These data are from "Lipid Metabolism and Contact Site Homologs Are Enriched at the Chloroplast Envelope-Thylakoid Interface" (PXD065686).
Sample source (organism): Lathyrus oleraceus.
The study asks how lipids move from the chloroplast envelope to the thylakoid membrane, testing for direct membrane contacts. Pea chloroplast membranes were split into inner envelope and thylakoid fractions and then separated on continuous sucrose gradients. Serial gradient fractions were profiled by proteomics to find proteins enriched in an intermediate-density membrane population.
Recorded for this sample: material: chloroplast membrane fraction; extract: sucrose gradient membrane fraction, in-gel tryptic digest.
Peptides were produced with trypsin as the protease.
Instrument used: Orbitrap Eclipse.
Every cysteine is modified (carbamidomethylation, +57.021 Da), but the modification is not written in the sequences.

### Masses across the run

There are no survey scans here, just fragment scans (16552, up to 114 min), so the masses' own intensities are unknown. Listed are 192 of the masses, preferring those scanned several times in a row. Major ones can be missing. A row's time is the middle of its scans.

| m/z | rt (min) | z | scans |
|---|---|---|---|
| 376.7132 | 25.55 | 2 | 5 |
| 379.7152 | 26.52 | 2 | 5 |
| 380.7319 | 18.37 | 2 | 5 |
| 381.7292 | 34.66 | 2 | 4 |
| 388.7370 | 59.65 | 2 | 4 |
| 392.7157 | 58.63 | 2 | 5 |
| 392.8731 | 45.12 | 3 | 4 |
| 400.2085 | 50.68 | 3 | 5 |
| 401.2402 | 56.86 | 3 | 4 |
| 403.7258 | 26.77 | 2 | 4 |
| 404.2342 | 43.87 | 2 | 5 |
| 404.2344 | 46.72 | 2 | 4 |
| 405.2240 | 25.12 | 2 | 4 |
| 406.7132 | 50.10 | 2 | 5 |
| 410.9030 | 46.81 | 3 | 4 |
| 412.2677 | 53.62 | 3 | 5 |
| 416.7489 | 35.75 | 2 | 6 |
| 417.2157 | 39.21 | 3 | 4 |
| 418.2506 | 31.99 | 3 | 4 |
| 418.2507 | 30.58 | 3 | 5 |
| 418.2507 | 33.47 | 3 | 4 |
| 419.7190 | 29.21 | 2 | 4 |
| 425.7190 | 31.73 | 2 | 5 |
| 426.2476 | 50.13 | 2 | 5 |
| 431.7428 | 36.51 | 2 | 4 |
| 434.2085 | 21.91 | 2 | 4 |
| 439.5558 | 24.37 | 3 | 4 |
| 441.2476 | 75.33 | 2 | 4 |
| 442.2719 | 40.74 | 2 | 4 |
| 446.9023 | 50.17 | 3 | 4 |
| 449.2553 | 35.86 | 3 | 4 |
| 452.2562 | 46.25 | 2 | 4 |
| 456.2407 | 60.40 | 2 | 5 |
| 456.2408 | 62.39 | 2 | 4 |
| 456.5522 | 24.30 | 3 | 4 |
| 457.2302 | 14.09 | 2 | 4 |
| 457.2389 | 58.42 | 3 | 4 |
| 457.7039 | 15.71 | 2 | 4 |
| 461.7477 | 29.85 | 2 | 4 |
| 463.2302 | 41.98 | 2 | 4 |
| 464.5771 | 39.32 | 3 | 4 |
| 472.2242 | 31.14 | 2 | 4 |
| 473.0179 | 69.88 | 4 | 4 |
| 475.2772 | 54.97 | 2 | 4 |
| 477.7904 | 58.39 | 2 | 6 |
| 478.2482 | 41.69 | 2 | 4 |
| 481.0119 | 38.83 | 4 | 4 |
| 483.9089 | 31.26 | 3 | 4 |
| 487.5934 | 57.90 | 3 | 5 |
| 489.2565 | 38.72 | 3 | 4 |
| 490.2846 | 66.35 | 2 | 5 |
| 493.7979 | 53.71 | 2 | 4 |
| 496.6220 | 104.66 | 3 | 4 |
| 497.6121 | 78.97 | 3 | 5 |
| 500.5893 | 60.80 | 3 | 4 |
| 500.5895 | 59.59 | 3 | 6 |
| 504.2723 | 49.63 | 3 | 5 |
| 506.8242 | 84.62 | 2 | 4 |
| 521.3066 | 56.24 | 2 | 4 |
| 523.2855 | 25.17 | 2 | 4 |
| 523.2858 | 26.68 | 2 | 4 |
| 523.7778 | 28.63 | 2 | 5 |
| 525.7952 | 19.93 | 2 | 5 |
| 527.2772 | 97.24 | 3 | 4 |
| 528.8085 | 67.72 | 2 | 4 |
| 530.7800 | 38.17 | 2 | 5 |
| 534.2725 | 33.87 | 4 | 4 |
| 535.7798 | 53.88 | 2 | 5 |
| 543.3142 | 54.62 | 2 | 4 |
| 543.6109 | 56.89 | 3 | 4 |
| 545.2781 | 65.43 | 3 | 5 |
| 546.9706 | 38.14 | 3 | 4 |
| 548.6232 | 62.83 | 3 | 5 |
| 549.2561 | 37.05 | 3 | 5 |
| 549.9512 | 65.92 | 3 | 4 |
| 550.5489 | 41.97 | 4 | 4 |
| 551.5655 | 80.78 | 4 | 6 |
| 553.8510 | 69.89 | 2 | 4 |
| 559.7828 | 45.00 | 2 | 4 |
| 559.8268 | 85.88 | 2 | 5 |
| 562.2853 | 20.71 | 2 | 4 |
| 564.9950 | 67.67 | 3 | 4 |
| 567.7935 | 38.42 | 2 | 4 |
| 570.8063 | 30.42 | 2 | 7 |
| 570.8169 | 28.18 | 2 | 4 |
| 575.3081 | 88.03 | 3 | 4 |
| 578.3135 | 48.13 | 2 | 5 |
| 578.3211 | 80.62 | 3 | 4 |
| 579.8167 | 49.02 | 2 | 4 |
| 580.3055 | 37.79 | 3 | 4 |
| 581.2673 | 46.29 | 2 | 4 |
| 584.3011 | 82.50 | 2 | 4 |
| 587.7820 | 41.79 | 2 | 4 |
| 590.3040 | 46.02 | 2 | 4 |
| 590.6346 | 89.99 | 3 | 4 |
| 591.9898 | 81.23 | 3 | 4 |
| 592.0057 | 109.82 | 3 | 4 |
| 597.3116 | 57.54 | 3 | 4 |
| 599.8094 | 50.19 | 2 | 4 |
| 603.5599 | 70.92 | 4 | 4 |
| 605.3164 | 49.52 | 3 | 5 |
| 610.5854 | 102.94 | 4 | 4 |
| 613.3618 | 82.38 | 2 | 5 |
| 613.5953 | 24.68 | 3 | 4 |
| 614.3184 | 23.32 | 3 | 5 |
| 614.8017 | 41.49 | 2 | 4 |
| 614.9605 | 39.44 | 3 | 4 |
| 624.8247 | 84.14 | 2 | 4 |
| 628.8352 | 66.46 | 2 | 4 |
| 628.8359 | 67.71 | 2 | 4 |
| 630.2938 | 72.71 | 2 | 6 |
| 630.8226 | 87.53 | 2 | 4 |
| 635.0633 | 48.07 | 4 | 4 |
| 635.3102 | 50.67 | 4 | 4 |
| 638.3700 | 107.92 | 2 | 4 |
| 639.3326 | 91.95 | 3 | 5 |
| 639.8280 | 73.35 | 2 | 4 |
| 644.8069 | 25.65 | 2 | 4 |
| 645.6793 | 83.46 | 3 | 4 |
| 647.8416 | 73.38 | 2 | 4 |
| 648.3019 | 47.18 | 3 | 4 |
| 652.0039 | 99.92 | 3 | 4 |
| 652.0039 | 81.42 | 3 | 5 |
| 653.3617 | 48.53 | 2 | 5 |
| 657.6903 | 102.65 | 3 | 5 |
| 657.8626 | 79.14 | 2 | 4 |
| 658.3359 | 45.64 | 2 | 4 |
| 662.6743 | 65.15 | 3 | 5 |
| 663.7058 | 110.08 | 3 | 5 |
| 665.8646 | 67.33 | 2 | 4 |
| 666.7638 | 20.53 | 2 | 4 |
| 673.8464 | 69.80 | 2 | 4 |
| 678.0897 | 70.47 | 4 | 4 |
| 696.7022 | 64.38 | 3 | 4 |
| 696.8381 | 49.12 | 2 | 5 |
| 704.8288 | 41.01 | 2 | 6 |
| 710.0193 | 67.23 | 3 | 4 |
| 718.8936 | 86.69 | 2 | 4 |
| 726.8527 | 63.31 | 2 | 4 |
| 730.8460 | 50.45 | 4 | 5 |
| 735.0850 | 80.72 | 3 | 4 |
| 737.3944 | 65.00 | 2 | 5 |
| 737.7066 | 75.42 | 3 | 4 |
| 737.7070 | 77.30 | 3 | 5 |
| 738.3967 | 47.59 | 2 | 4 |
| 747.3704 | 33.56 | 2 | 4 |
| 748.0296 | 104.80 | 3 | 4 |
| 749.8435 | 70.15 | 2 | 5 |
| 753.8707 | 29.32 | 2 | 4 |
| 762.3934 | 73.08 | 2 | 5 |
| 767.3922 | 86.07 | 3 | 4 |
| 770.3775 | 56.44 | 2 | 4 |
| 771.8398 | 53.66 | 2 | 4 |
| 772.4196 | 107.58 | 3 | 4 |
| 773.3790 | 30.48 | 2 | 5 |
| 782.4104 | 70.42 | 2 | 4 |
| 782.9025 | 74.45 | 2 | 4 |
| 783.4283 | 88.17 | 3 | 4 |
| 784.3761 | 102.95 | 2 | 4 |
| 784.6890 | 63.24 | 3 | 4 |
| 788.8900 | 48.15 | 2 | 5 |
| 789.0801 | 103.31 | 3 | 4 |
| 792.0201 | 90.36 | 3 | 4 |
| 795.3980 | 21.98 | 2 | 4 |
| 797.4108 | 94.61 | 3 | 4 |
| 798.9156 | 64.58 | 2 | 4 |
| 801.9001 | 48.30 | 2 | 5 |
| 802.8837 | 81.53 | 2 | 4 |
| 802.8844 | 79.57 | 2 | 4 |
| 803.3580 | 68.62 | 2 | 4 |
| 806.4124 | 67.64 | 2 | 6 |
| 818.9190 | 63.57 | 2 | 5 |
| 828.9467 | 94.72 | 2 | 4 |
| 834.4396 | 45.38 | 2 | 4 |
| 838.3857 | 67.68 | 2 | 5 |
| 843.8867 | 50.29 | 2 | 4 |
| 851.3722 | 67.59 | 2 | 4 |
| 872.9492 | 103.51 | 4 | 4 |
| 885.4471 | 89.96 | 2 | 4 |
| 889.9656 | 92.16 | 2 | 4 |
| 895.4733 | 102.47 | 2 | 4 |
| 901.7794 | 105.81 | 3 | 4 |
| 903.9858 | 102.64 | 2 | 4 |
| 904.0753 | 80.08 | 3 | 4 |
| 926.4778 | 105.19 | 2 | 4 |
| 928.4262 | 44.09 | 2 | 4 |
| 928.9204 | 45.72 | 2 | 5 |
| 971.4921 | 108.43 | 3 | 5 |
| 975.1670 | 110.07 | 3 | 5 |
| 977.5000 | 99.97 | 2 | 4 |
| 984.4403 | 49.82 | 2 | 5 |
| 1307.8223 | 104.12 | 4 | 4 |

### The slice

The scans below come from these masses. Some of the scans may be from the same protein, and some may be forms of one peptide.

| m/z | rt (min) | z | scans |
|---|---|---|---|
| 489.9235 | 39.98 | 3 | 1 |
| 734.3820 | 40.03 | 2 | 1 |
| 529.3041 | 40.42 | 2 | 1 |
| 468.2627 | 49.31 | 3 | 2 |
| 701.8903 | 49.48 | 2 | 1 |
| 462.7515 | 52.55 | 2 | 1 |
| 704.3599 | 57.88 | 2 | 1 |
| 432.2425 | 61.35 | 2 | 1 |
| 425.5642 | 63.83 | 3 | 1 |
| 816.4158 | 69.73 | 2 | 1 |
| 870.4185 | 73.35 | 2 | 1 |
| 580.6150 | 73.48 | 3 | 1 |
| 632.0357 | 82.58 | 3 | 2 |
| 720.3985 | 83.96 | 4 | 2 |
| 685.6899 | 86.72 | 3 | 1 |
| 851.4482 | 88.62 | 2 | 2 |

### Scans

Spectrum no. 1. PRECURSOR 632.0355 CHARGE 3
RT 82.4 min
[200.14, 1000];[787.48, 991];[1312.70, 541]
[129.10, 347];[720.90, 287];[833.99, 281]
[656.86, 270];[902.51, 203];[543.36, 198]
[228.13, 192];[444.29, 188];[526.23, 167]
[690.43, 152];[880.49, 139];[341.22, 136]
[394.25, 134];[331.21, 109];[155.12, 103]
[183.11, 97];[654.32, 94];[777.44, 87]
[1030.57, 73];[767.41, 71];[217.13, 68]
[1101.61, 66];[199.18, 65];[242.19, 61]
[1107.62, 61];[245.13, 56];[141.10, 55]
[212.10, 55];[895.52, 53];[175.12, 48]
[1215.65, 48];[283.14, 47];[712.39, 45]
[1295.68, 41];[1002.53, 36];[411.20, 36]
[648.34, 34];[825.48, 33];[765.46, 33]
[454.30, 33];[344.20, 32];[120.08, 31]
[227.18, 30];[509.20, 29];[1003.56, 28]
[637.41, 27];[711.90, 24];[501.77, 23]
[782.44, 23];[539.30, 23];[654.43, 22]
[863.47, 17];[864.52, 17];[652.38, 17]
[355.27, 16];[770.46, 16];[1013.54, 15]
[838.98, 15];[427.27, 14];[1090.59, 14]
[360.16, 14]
Proposed peptide: NILLKPNAQDPFVLGVR, confident
Peaks accounted for: 120.08 = imm. F, 175.12 = y(1), 199.18 = int. IL-CO, 200.14 = a(2), 212.10 = int. PN, 217.13 = int. PF-CO, 227.18 = int. IL, 228.13 = b(2), 242.19 = int. LK, 245.13 = int. PF, 283.14 = int. PNA, 331.21 = y(3), 341.22 = b(3), 344.20 = int. PFV, 355.27 = int. LLK, 360.16 = int. DPF, 394.25 = y(7)(2+), 411.20 = int. PNAQ, 427.27 = y(4)-NH3, 444.29 = y(4), 454.30 = b(4), 526.23 = int. PNAQD, 543.36 = y(5), 648.34 = y(12)-NH3(2+), 656.86 = y(12)(2+), 690.43 = y(6), 711.90 = y(13)-H2O(2+), 712.39 = y(13)-NH3(2+), 720.90 = y(13)(2+), 770.46 = y(7)-NH3, 777.44 = y(14)(2+), 787.48 = y(7), 825.48 = y(15)-NH3(2+), 833.99 = y(15)(2+), 902.51 = y(8), 1013.54 = y(9)-NH3, 1030.57 = y(9), 1090.59 = b(10)-NH3, 1101.61 = y(10), 1107.62 = b(10), 1215.65 = y(11), 1295.68 = y(12)-NH3, 1312.70 = y(12)

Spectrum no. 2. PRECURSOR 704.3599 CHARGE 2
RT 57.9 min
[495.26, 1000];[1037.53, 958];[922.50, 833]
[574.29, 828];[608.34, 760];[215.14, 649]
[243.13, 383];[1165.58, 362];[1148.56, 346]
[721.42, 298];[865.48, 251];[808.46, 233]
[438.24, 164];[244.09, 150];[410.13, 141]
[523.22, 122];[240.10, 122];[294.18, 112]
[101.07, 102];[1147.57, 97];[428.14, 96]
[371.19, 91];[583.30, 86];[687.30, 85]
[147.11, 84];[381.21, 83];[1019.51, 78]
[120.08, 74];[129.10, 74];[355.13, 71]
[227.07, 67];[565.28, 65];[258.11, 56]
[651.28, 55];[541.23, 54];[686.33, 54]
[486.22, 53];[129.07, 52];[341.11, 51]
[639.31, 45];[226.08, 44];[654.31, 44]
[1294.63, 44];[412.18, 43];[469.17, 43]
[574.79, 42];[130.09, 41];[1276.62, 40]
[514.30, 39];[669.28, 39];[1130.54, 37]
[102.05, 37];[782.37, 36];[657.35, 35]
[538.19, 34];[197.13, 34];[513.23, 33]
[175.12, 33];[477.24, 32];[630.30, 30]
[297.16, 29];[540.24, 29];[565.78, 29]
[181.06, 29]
Proposed peptide: LEQN[Deamidated]GGSIIGGSFK, confident
Peaks accounted for: 101.07 = imm. Q, 102.05 = imm. E, 120.08 = imm. F, 129.10 = y(1)-H2O, 130.09 = y(1)-NH3, 147.11 = y(1), 215.14 = a(2), 240.10 = int. EQ-H2O, 243.13 = b(2), 244.09 = int. QN[Deamidated], 258.11 = int. EQ, 294.18 = y(2), 371.19 = b(3), 381.21 = y(3), 438.24 = y(4), 477.24 = y(5)-H2O, 486.22 = b(4), 495.26 = y(5), 574.29 = y(12)-H2O(2+), 574.79 = y(12)-NH3(2+), 583.30 = y(12)(2+), 608.34 = y(6), 639.31 = y(13)-NH3(2+), 669.28 = b(7)-H2O, 687.30 = b(7), 721.42 = y(7), 782.37 = b(8)-H2O, 808.46 = y(8), 865.48 = y(9), 922.50 = y(10), 1019.51 = y(11)-H2O, 1037.53 = y(11), 1147.57 = y(12)-H2O, 1148.56 = y(12)-NH3, 1165.58 = y(12), 1276.62 = y(13)-H2O, 1294.63 = y(13)

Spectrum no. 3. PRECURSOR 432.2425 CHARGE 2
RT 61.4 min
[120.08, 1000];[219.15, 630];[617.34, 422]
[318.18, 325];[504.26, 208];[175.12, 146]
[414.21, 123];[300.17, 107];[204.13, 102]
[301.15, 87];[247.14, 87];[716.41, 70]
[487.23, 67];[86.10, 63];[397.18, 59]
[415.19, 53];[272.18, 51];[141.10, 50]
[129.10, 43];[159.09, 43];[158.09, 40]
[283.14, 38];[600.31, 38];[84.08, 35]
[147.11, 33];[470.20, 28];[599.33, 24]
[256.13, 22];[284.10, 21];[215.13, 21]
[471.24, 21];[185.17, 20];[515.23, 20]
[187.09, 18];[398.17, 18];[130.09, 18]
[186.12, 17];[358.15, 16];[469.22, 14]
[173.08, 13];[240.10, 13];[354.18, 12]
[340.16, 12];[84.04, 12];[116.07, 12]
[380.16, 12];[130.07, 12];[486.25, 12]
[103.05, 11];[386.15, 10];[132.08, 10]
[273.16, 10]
Proposed peptide: FVLWNGK, confident
Peaks accounted for: 84.08 = imm. K-NH3, 86.10 = imm. L/I, 120.08 = imm. F, 129.10 = y(1)-H2O, 130.09 = y(1)-NH3, 147.11 = y(1), 159.09 = imm. W, 186.12 = y(2)-H2O, 204.13 = y(2), 219.15 = a(2), 247.14 = b(2), 272.18 = int. LW-CO, 300.17 = int. LW, 301.15 = y(3)-NH3, 318.18 = y(3), 358.15 = int. WNG, 414.21 = int. LWN, 471.24 = int. LWNG, 486.25 = y(4)-H2O, 487.23 = y(4)-NH3, 504.26 = y(4), 600.31 = y(5)-NH3, 617.34 = y(5), 716.41 = y(6)

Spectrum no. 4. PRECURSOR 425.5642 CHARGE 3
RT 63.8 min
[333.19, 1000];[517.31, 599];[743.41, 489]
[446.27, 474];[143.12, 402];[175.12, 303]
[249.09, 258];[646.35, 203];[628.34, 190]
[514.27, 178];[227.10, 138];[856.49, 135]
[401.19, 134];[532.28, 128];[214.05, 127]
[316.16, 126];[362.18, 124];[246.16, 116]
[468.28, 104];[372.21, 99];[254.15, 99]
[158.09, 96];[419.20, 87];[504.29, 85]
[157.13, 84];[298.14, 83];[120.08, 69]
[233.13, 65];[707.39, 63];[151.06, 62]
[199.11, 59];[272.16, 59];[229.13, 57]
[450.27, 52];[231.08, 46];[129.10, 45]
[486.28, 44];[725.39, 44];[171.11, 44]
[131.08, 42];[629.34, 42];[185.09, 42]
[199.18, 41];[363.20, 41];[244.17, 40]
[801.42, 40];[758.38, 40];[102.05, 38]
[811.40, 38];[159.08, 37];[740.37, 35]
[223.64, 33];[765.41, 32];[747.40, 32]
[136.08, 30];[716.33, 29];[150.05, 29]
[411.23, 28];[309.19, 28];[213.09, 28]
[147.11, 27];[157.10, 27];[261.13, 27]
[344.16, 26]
Proposed peptide: GLTM[Oxidation]LPEAISAR, confident
Peaks accounted for: 102.05 = imm. E, 131.08 = int. SA-CO, 143.12 = a(2), 158.09 = y(1)-NH3, 159.08 = int. SA, 171.11 = b(2), 175.12 = y(1), 199.11 = int. PE-CO, 223.64 = y(4)(2+), 227.10 = int. PE, 229.13 = y(2)-NH3, 231.08 = int. TM[Oxidation]-H2O, 233.13 = int. M[Oxidation]L-CO, 244.17 = a(3), 246.16 = y(2), 249.09 = int. TM[Oxidation], 254.15 = b(3)-H2O, 261.13 = int. M[Oxidation]L, 272.16 = b(3), 298.14 = int. PEA, 316.16 = y(3)-NH3, 333.19 = y(3), 344.16 = int. LTM[Oxidation]-H2O, 362.18 = int. LTM[Oxidation], 363.20 = y(7)-H2O(2+), 372.21 = y(7)(2+), 401.19 = b(4)-H2O, 411.23 = int. LPEA, 419.20 = b(4), 446.27 = y(4), 468.28 = b(5)-CH4SO, 504.29 = a(5), 514.27 = b(5)-H2O, 517.31 = y(5), 532.28 = b(5), 628.34 = y(6)-H2O, 629.34 = b(6), 646.35 = y(6), 725.39 = y(7)-H2O, 740.37 = b(7)-H2O, 743.41 = y(7), 758.38 = b(7), 765.41 = b(8)-CH4SO, 811.40 = b(8)-H2O, 856.49 = y(8)

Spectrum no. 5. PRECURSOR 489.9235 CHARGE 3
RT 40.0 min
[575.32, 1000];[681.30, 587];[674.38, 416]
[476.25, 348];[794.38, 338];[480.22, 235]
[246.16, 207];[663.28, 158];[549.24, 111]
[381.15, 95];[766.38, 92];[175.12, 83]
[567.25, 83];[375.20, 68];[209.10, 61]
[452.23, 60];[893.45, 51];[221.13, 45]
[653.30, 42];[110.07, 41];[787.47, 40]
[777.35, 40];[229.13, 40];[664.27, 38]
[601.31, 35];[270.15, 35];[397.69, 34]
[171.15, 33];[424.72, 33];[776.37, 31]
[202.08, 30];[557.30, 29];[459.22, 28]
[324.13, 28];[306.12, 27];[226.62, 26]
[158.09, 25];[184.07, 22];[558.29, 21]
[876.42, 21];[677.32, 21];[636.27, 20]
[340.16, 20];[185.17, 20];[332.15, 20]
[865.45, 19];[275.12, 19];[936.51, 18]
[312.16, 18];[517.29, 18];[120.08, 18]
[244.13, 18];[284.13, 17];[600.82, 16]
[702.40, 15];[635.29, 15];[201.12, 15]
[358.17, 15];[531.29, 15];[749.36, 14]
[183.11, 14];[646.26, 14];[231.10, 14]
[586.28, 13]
Proposed peptide: HADGVSNLVVTEAR, confident
Peaks accounted for: 110.07 = imm. H, 158.09 = y(1)-NH3, 175.12 = y(1), 183.11 = int. VT-H2O, 184.07 = int. SN-H2O, 201.12 = int. VT, 202.08 = int. SN, 209.10 = b(2), 229.13 = y(2)-NH3, 231.10 = int. TE, 244.13 = int. GVS, 246.16 = y(2), 275.12 = b(6)-H2O(2+), 284.13 = b(6)(2+), 306.12 = b(3)-H2O, 324.13 = b(3), 332.15 = b(7)-H2O(2+), 358.17 = y(3)-NH3, 375.20 = y(3), 381.15 = b(4), 397.69 = b(8)(2+), 452.23 = a(5), 459.22 = y(4)-NH3, 476.25 = y(4), 480.22 = b(5), 549.24 = b(6)-H2O, 557.30 = y(5)-H2O, 558.29 = y(5)-NH3, 567.25 = b(6), 575.32 = y(5), 653.30 = a(7), 663.28 = b(7)-H2O, 664.27 = b(7)-NH3, 674.38 = y(6), 681.30 = b(7), 766.38 = a(8), 776.37 = b(8)-H2O, 777.35 = b(8)-NH3, 787.47 = y(7), 794.38 = b(8), 865.45 = a(9), 876.42 = b(9)-NH3, 893.45 = b(9)

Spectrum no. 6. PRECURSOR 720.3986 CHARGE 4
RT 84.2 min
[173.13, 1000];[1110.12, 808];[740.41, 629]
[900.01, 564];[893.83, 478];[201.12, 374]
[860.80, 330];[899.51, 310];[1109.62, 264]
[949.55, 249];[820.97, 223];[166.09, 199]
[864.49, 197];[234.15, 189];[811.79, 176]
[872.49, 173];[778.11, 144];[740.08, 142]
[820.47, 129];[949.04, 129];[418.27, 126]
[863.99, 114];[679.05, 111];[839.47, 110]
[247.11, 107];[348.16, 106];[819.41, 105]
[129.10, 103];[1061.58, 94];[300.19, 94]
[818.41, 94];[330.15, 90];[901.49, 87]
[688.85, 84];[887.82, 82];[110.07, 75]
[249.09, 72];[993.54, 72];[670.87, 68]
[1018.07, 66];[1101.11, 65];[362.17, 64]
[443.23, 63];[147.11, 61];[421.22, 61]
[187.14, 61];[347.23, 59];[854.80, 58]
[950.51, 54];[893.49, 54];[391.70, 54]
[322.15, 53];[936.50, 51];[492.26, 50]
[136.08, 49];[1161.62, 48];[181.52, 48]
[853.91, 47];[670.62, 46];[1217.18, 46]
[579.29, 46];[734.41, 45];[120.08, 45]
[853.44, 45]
Proposed peptide: TVVM[Oxidation]TIPSHVASPLLRPLSSTAADALSK, fairly confident
Peaks accounted for: 110.07 = imm. H, 129.10 = y(1)-H2O, 147.11 = y(1), 173.13 = a(2), 201.12 = b(2), 234.15 = y(2), 247.11 = int. VM[Oxidation], 249.09 = int. M[Oxidation]T, 300.19 = b(3), 322.15 = int. PSH, 330.15 = int. VM[Oxidation]T-H2O, 347.23 = y(3), 348.16 = int. VM[Oxidation]T, 362.17 = int. M[Oxidation]TI, 418.27 = y(4), 421.22 = int. PSHV, 492.26 = int. PSHVA, 579.29 = int. PSHVAS, 740.08 = y(22)(3+), 820.47 = y(16)(2+), 820.97 = y(16)(2+) iso1, 863.99 = y(17)(2+), 864.49 = y(17)(2+) iso1, 893.49 = y(26)(3+), 899.51 = y(18)(2+), 900.01 = y(18)(2+) iso1, 949.04 = y(19)(2+), 949.55 = y(19)(2+) iso1, 1101.11 = y(22)-NH3(2+), 1109.62 = y(22)(2+)

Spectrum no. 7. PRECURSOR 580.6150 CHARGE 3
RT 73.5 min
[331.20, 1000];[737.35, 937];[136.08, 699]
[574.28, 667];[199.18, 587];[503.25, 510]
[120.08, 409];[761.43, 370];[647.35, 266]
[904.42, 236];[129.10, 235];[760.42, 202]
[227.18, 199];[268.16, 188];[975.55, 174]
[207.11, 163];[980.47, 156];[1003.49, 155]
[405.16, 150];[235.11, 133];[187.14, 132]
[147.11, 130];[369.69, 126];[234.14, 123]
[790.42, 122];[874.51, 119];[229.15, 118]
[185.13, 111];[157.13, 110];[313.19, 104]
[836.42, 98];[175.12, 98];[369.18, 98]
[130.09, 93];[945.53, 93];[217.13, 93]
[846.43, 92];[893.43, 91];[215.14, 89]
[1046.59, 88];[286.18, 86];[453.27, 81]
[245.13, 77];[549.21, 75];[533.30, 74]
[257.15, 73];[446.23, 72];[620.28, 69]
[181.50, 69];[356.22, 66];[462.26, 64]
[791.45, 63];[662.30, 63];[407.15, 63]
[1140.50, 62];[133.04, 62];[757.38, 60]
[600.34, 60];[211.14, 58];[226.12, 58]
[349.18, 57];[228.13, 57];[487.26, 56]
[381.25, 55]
Proposed peptide: LIEPFCSGVYAGDPSK, confident
Peaks accounted for: 120.08 = imm. F, 129.10 = y(1)-H2O, 130.09 = y(1)-NH3, 133.04 = imm. C(cam), 136.08 = imm. Y, 147.11 = y(1), 199.18 = a(2), 207.11 = int. YA-CO, 217.13 = int. PF-CO, 227.18 = b(2), 234.14 = y(2), 235.11 = int. YA, 245.13 = int. PF, 313.19 = y(3)-H2O, 331.20 = y(3), 356.22 = b(3), 369.18 = y(7)(2+), 405.16 = int. PFC, 407.15 = int. YAGD, 446.23 = y(4), 453.27 = b(4), 503.25 = y(5), 549.21 = int. PFCSG, 574.28 = y(6), 600.34 = b(5), 737.35 = y(7), 836.42 = y(8), 893.43 = y(9), 904.42 = b(8), 980.47 = y(10), 1003.49 = b(9), 1140.50 = y(11)

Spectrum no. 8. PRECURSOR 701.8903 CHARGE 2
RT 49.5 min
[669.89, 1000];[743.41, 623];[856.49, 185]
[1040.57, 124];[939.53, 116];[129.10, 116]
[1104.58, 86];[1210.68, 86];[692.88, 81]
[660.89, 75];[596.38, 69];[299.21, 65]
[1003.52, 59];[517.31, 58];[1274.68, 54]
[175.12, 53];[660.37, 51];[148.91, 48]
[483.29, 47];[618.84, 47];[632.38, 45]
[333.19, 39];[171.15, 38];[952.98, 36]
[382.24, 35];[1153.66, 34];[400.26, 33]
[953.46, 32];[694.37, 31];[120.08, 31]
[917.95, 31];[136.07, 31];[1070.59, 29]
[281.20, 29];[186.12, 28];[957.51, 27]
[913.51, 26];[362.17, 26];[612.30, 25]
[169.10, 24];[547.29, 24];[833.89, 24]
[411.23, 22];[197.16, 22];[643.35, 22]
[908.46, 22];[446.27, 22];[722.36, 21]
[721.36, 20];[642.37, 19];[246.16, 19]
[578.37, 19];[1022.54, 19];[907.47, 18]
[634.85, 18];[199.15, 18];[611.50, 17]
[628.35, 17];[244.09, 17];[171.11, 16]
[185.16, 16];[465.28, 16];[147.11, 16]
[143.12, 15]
Relative to scan 4, the neutral mass is about 128.10 Da heavier. The peaks in common include scan 4's y(1), y(2), y(3), y(4), y(5), y(7) and y(8). Shifted by that mass: scan 4's b(2) to 299.21 (b(3) here), b(3) to 400.26 (b(4) here), b(4) to 547.29 (b(5) here), b(5) to 660.37 (b(6) here).
Proposed peptide: KGLTM[Oxidation]LPEAISAR, confident
Peaks accounted for: 143.12 = int. GL-CO, 169.10 = b(2)-NH3, 171.11 = int. GL, 175.12 = y(1), 186.12 = b(2), 246.16 = y(2), 281.20 = b(3)-H2O, 299.21 = b(3), 333.19 = y(3), 362.17 = int. LTM[Oxidation], 382.24 = b(4)-H2O, 400.26 = b(4), 411.23 = int. LPEA, 446.27 = y(4), 483.29 = b(5)-CH4SO, 517.31 = y(5), 547.29 = b(5), 596.38 = b(6)-CH4SO, 628.35 = y(6)-H2O, 632.38 = a(6), 642.37 = b(6)-H2O, 643.35 = b(6)-NH3, 660.37 = b(6), 669.89 = precursor-CH4SO(2+), 692.88 = precursor-H2O(2+), 743.41 = y(7), 856.49 = y(8), 939.53 = y(9)-CH4SO, 957.51 = b(9), 1003.52 = y(9), 1040.57 = y(10)-CH4SO, 1070.59 = b(10), 1104.58 = y(10), 1153.66 = y(11)-CH4SO, 1210.68 = y(12)-CH4SO, 1274.68 = y(12)

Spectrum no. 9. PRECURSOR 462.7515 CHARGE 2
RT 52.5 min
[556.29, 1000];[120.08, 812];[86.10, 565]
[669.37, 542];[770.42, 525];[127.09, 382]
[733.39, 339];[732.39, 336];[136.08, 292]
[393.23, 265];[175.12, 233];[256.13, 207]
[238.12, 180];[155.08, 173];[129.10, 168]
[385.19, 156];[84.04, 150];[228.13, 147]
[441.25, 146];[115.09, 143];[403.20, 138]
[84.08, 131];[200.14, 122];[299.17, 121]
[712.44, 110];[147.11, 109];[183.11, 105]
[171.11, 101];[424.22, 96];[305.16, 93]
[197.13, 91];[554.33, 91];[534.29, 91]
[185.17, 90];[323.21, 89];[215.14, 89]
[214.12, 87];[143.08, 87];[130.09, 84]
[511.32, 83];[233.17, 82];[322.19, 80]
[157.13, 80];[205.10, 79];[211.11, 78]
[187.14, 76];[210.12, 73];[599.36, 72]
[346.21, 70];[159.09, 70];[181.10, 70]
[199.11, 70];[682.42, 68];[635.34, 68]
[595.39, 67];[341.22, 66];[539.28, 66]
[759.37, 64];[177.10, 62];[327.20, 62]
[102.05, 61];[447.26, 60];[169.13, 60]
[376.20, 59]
Proposed peptide: GPTLYAFR, confident
Peaks accounted for: 86.10 = imm. L/I, 120.08 = imm. F, 127.09 = a(2), 136.08 = imm. Y, 155.08 = b(2), 171.11 = int. PT-CO, 175.12 = y(1), 181.10 = int. PT-H2O, 187.14 = int. TL-CO, 197.13 = int. TL-H2O, 199.11 = int. PT, 215.14 = int. TL, 228.13 = a(3), 238.12 = b(3)-H2O, 256.13 = b(3), 305.16 = y(2)-NH3, 322.19 = y(2), 376.20 = y(3)-NH3, 393.23 = y(3), 556.29 = y(4), 669.37 = y(5), 770.42 = y(6)
Likely interfering peptide: AAALNIVPTSTGAAK, 3+, precursor 462.27. Ions: 143.08 = b(2), 147.11 = y(1), 214.12 = b(3), 327.20 = b(4), 346.21 = y(4), 441.25 = b(5), 447.26 = y(5), 534.29 = y(6), 554.33 = b(6), 635.34 = y(7), 732.39 = y(8)

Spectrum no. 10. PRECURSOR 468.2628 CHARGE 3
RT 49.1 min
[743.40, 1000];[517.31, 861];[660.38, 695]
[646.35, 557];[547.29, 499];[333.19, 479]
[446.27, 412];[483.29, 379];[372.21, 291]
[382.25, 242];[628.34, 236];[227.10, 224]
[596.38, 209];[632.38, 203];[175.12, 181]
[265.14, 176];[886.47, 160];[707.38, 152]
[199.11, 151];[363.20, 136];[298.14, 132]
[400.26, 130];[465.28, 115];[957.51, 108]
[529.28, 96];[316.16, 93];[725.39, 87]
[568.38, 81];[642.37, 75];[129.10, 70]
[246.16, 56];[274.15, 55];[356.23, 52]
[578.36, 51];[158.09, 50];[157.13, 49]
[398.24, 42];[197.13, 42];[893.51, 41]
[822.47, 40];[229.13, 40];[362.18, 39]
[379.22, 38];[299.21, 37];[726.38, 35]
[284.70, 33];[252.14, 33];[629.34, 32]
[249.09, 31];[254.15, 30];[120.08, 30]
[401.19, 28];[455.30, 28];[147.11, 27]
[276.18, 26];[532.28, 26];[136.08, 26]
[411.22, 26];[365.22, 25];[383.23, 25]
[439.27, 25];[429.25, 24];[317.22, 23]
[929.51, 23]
Same neutral mass as scan 8, in a different charge state and at about the same time. Shared peaks include scan 8's b(6), b(9), y(1), y(2), y(3), y(4), y(5) and y(7).
Proposed peptide: KGLTM[Oxidation]LPEAISAR, confident
Peaks accounted for: 158.09 = y(1)-NH3, 175.12 = y(1), 199.11 = int. PE-CO, 227.10 = int. PE, 229.13 = y(2)-NH3, 246.16 = y(2), 249.09 = int. TM[Oxidation], 265.14 = b(5)-H2O(2+), 274.15 = b(5)(2+), 298.14 = int. PEA, 299.21 = b(3), 316.16 = y(3)-NH3, 333.19 = y(3), 362.18 = int. LTM[Oxidation], 363.20 = y(7)-H2O(2+), 372.21 = y(7)(2+), 379.22 = b(7)(2+), 382.25 = b(4)-H2O, 383.23 = b(4)-NH3, 400.26 = b(4), 411.22 = int. LPEA, 429.25 = y(4)-NH3, 446.27 = y(4), 483.29 = b(5)-CH4SO, 517.31 = y(5), 529.28 = b(5)-H2O, 547.29 = b(5), 596.38 = b(6)-CH4SO, 628.34 = y(6)-H2O, 632.38 = a(6), 642.37 = b(6)-H2O, 646.35 = y(6), 660.38 = b(6), 725.39 = y(7)-H2O, 726.38 = y(7)-NH3, 743.40 = y(7), 822.47 = b(8)-CH4SO, 886.47 = b(8), 893.51 = b(9)-CH4SO, 929.51 = a(9), 957.51 = b(9)

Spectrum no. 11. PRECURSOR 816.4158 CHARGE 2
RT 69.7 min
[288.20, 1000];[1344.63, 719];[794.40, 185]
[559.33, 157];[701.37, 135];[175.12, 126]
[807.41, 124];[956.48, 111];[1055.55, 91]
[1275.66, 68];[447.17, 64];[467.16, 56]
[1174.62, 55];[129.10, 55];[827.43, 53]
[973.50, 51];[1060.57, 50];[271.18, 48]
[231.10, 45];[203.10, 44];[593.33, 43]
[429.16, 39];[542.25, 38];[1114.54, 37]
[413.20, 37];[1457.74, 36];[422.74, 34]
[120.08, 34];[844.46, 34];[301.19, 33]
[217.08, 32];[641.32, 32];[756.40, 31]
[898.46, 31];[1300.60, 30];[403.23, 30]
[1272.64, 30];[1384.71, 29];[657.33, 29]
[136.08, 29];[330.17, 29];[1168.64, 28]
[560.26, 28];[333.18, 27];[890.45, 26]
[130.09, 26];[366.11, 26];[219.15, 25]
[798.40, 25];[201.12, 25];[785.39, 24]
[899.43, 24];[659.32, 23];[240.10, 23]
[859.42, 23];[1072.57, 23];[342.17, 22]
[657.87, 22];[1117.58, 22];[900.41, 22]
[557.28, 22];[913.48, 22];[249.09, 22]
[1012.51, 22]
Proposed peptide: TESELVEAVDRDLR, confident
Peaks accounted for: 175.12 = y(1), 203.10 = a(2), 217.08 = int. ES, 231.10 = b(2), 271.18 = y(2)-NH3, 288.20 = y(2), 330.17 = int. SEL, 403.23 = y(3), 422.74 = y(7)(2+), 429.16 = b(4)-H2O, 447.17 = b(4), 542.25 = b(5)-H2O, 559.33 = y(4), 560.26 = b(5), 593.33 = y(10)(2+), 641.32 = b(6)-H2O, 657.33 = y(5)-NH3, 657.87 = y(11)(2+), 659.32 = b(6), 701.37 = y(12)(2+), 756.40 = y(6)-NH3, 807.41 = precursor-H2O(2+), 827.43 = y(7)-NH3, 844.46 = y(7), 859.42 = b(8), 956.48 = y(8)-NH3, 973.50 = y(8), 1055.55 = y(9)-NH3, 1072.57 = y(9), 1168.64 = y(10)-NH3, 1344.63 = b(12), 1384.71 = y(12)-NH3, 1457.74 = b(13)

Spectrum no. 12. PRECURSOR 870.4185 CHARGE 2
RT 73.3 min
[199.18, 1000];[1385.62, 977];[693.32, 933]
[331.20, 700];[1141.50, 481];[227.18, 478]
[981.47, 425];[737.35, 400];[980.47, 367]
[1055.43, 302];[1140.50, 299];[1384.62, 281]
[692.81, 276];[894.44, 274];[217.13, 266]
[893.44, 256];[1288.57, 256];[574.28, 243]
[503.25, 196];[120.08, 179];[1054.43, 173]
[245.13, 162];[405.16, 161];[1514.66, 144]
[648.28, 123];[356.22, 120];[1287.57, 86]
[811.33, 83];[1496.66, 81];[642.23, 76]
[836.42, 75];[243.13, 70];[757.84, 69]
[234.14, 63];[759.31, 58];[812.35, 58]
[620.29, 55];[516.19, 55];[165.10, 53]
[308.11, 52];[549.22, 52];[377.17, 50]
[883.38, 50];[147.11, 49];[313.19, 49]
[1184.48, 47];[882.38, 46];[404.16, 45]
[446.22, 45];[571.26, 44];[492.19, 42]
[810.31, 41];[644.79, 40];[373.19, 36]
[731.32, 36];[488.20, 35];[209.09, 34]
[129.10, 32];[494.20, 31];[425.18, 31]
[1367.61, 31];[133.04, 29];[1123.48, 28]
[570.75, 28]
Same neutral mass as scan 7, in a different charge state and at about the same time. The peaks in common include scan 7's y(4), y(5), y(6), y(7), y(8), y(9), y(10) and y(11).
Proposed peptide: LIEPFCSGVYAGDPSK, confident
Peaks accounted for: 120.08 = imm. F, 129.10 = y(1)-H2O, 133.04 = imm. C(cam), 147.11 = y(1), 199.18 = a(2), 217.13 = int. PF-CO, 227.18 = b(2), 234.14 = y(2), 243.13 = int. IE, 245.13 = int. PF, 308.11 = int. FC, 313.19 = y(3)-H2O, 331.20 = y(3), 356.22 = b(3), 404.16 = int. CSGV, 405.16 = int. PFC, 446.22 = y(4), 492.19 = int. PFCS, 503.25 = y(5), 549.22 = int. PFCSG, 570.75 = y(11)(2+), 574.28 = y(6), 648.28 = int. PFCSGV, 692.81 = y(13)(2+), 737.35 = y(7), 836.42 = y(8), 893.44 = y(9), 894.44 = y(9) iso1, 980.47 = y(10), 981.47 = y(10) iso1, 1123.48 = y(11)-NH3, 1140.50 = y(11), 1287.57 = y(12), 1384.62 = y(13)

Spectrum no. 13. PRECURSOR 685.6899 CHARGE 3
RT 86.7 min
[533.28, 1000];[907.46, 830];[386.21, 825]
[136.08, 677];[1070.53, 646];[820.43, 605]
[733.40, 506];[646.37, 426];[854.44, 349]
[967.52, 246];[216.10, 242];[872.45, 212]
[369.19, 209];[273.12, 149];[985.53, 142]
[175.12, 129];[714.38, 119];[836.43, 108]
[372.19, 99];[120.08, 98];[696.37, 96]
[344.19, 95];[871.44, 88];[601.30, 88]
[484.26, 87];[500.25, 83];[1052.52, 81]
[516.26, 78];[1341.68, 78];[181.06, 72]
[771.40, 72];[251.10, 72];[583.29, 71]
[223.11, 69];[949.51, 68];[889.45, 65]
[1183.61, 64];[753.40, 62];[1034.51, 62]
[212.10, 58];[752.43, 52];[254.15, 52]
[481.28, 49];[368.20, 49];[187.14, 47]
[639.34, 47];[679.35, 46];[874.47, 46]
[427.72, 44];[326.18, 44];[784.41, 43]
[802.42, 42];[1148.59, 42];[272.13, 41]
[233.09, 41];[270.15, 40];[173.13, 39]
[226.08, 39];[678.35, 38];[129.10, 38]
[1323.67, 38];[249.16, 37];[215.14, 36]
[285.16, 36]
Proposed peptide: SQGVQTLGTIYSSSLFPNR, confident
Peaks accounted for: 120.08 = imm. F, 136.08 = imm. Y, 175.12 = y(1), 187.14 = int. TL-CO, 212.10 = int. PN, 215.14 = int. TL, 216.10 = b(2), 223.11 = int. YS-CO, 233.09 = int. YS-H2O, 251.10 = int. YS, 272.13 = y(2)-NH3, 273.12 = b(3), 285.16 = int. QGV, 344.19 = a(4), 369.19 = y(3)-NH3, 372.19 = b(4), 386.21 = y(3), 500.25 = b(5), 516.26 = y(4)-NH3, 533.28 = y(4), 583.29 = b(6)-H2O, 601.30 = b(6), 646.37 = y(5), 696.37 = b(7)-H2O, 714.38 = b(7), 733.40 = y(6), 771.40 = b(8), 802.42 = y(7)-H2O, 820.43 = y(7), 854.44 = b(9)-H2O, 872.45 = b(9), 889.45 = y(8)-H2O, 907.46 = y(8), 967.52 = b(10)-H2O, 985.53 = b(10), 1052.52 = y(9)-H2O, 1070.53 = y(9), 1148.59 = b(11), 1183.61 = y(10), 1323.67 = y(12)-H2O, 1341.68 = y(12)

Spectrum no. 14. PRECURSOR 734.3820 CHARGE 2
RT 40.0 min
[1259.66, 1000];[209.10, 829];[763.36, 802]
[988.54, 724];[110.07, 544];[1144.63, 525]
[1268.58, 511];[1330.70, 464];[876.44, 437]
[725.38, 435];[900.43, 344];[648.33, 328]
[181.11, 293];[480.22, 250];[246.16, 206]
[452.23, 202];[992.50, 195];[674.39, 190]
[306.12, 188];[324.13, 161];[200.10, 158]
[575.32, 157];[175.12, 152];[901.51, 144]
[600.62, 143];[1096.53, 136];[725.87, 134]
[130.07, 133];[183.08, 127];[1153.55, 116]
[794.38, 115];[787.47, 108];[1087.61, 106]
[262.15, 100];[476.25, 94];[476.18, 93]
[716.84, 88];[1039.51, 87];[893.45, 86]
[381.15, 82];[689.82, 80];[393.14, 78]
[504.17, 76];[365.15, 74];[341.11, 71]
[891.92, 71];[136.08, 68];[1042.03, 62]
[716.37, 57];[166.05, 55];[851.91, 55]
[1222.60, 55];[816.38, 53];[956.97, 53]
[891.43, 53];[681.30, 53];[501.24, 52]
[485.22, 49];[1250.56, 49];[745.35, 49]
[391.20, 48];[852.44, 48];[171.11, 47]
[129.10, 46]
The same neutral mass as scan 5, at another charge and at about the same time. The peaks in common include that scan's b(8), b(9), y(1), y(2), y(4), y(5), y(6) and y(7).
Proposed peptide: HADGVSNLVVTEAR, confident
Peaks accounted for: 110.07 = imm. H, 175.12 = y(1), 181.11 = a(2), 209.10 = b(2), 246.16 = y(2), 306.12 = b(3)-H2O, 324.13 = b(3), 381.15 = b(4), 452.23 = a(5), 476.25 = y(4), 480.22 = b(5), 575.32 = y(5), 674.39 = y(6), 681.30 = b(7), 725.38 = precursor-H2O(2+), 725.87 = precursor-NH3(2+), 787.47 = y(7), 794.38 = b(8), 893.45 = b(9), 901.51 = y(8), 988.54 = y(9), 1087.61 = y(10), 1144.63 = y(11), 1222.60 = b(12), 1259.66 = y(12), 1330.70 = y(13)

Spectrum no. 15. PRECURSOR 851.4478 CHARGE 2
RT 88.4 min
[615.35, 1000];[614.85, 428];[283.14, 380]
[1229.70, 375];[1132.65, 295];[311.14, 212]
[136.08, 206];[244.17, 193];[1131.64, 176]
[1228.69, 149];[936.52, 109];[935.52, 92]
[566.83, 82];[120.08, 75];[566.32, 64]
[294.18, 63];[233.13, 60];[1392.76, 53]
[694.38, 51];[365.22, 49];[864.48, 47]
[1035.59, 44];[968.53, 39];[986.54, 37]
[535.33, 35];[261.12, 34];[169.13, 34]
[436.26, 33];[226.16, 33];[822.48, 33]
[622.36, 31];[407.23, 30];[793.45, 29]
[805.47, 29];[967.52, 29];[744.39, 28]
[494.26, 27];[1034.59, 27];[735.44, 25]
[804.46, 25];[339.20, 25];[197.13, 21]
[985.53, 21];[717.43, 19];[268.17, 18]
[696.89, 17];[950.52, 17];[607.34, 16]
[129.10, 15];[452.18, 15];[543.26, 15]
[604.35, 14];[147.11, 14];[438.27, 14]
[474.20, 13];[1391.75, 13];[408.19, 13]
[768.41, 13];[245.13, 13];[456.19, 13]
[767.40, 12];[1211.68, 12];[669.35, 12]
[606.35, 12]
Proposed peptide: FYYPPVAAVSISYPK, confident
Peaks accounted for: 120.08 = imm. F, 129.10 = y(1)-H2O, 136.08 = imm. Y, 147.11 = y(1), 169.13 = int. PV-CO, 197.13 = int. PV, 226.16 = y(2)-H2O, 233.13 = int. YP-CO, 244.17 = y(2), 261.12 = int. YP, 268.17 = int. PVA, 283.14 = a(2), 294.18 = int. PPV, 311.14 = b(2), 339.20 = int. PVAA, 365.22 = int. PPVA, 407.23 = y(3), 436.26 = int. PPVAA, 438.27 = int. PVAAV, 456.19 = b(3)-H2O, 474.20 = b(3), 494.26 = y(4), 535.33 = int. PPVAAV, 566.32 = y(11)(2+), 566.83 = y(11)(2+) iso1, 607.34 = y(5), 614.85 = y(12)(2+), 694.38 = y(6), 793.45 = y(7), 864.48 = y(8), 935.52 = y(9), 936.52 = y(9) iso1, 1034.59 = y(10), 1131.64 = y(11), 1228.69 = y(12), 1391.75 = y(13)

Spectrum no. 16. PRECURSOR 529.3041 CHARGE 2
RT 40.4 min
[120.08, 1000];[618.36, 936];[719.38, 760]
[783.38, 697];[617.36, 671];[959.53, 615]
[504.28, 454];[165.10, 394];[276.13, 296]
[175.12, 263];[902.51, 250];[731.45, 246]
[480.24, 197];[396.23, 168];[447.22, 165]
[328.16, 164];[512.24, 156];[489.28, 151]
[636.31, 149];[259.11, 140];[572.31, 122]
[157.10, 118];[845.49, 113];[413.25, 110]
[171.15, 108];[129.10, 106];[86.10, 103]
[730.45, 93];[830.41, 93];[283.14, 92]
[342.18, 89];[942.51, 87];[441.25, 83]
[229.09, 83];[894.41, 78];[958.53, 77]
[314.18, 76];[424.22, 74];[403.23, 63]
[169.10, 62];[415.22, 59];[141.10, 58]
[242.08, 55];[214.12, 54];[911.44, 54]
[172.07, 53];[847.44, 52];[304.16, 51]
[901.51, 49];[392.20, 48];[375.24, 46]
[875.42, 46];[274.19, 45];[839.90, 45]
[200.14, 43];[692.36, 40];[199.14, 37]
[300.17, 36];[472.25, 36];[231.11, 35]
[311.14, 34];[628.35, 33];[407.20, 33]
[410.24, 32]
Proposed peptide: VGGNIITVER, confident
Peaks accounted for: 86.10 = imm. L/I, 129.10 = a(2), 157.10 = b(2), 175.12 = y(1), 214.12 = b(3), 229.09 = int. GGN, 300.17 = a(4), 304.16 = y(2), 311.14 = b(4)-NH3, 328.16 = b(4), 342.18 = int. GGNI, 403.23 = y(3), 413.25 = a(5), 424.22 = b(5)-NH3, 441.25 = b(5), 504.28 = y(4), 617.36 = y(5), 730.45 = y(6), 901.51 = y(8), 958.53 = y(9)
Likely interfering peptide: FQFM[Oxidation]NTVR, 2+, precursor 529.76. Ions: 274.19 = y(2), 276.13 = b(2), 375.24 = y(3), 489.28 = y(4), 636.31 = y(5), 783.38 = y(6), 911.44 = y(7)

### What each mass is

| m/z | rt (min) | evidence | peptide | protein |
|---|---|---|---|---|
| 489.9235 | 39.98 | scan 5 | HADGVSNLVVTEAR | Protoporphyrinogen oxidase (A0A9D5A5Z7) |
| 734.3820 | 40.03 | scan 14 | HADGVSNLVVTEAR | Protoporphyrinogen oxidase (A0A9D5A5Z7) |
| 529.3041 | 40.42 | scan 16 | VGGNIITVER | Protoporphyrinogen oxidase (A0A9D5A5Z7) |
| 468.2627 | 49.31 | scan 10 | KGLTM[Oxidation]LPEAISAR | Protoporphyrinogen oxidase (A0A9D5A5Z7) |
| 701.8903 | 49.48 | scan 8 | KGLTM[Oxidation]LPEAISAR | Protoporphyrinogen oxidase (A0A9D5A5Z7) |
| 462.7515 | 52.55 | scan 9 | GPTLYAFR | Copper chaperone (A0A9D4VTZ0) |
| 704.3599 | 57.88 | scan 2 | LEQN[Deamidated]GGSIIGGSFK | Protoporphyrinogen oxidase (A0A9D5A5Z7) |
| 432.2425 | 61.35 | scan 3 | FVLWNGK | Protoporphyrinogen oxidase (A0A9D5A5Z7) |
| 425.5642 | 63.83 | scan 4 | GLTM[Oxidation]LPEAISAR | Protoporphyrinogen oxidase (A0A9D5A5Z7) |
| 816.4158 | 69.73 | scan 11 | TESELVEAVDRDLR | Protoporphyrinogen oxidase (A0A9D5A5Z7) |
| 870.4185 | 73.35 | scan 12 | LIEPFCSGVYAGDPSK | Protoporphyrinogen oxidase (A0A9D5A5Z7) |
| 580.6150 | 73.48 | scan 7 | LIEPFCSGVYAGDPSK | Protoporphyrinogen oxidase (A0A9D5A5Z7) |
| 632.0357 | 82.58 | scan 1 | NILLKPNAQDPFVLGVR | Protoporphyrinogen oxidase (A0A9D5A5Z7) |
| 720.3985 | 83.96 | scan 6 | TVVM[Oxidation]TIPSHVASPLLRPLSSTAADALSK | Protoporphyrinogen oxidase (A0A9D5A5Z7) |
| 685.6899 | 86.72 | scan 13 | SQGVQTLGTIYSSSLFPNR | Protoporphyrinogen oxidase (A0A9D5A5Z7) |
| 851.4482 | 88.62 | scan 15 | FYYPPVAAVSISYPK | Protoporphyrinogen oxidase (A0A9D5A5Z7) |

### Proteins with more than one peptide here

- Scans 1, 2, 3, 4, 5, 6, 7, 8, 10, 11, 12, 13, 14, 15 and 16: 12 peptides of Protoporphyrinogen oxidase (KIW84_064321, A0A9D5A5Z7). These scans cover residues 87-100, 103-112, 153-159, 218-233, 246-259, 289-301, 340-382, 405-423 and 447-477 of its 550 residues.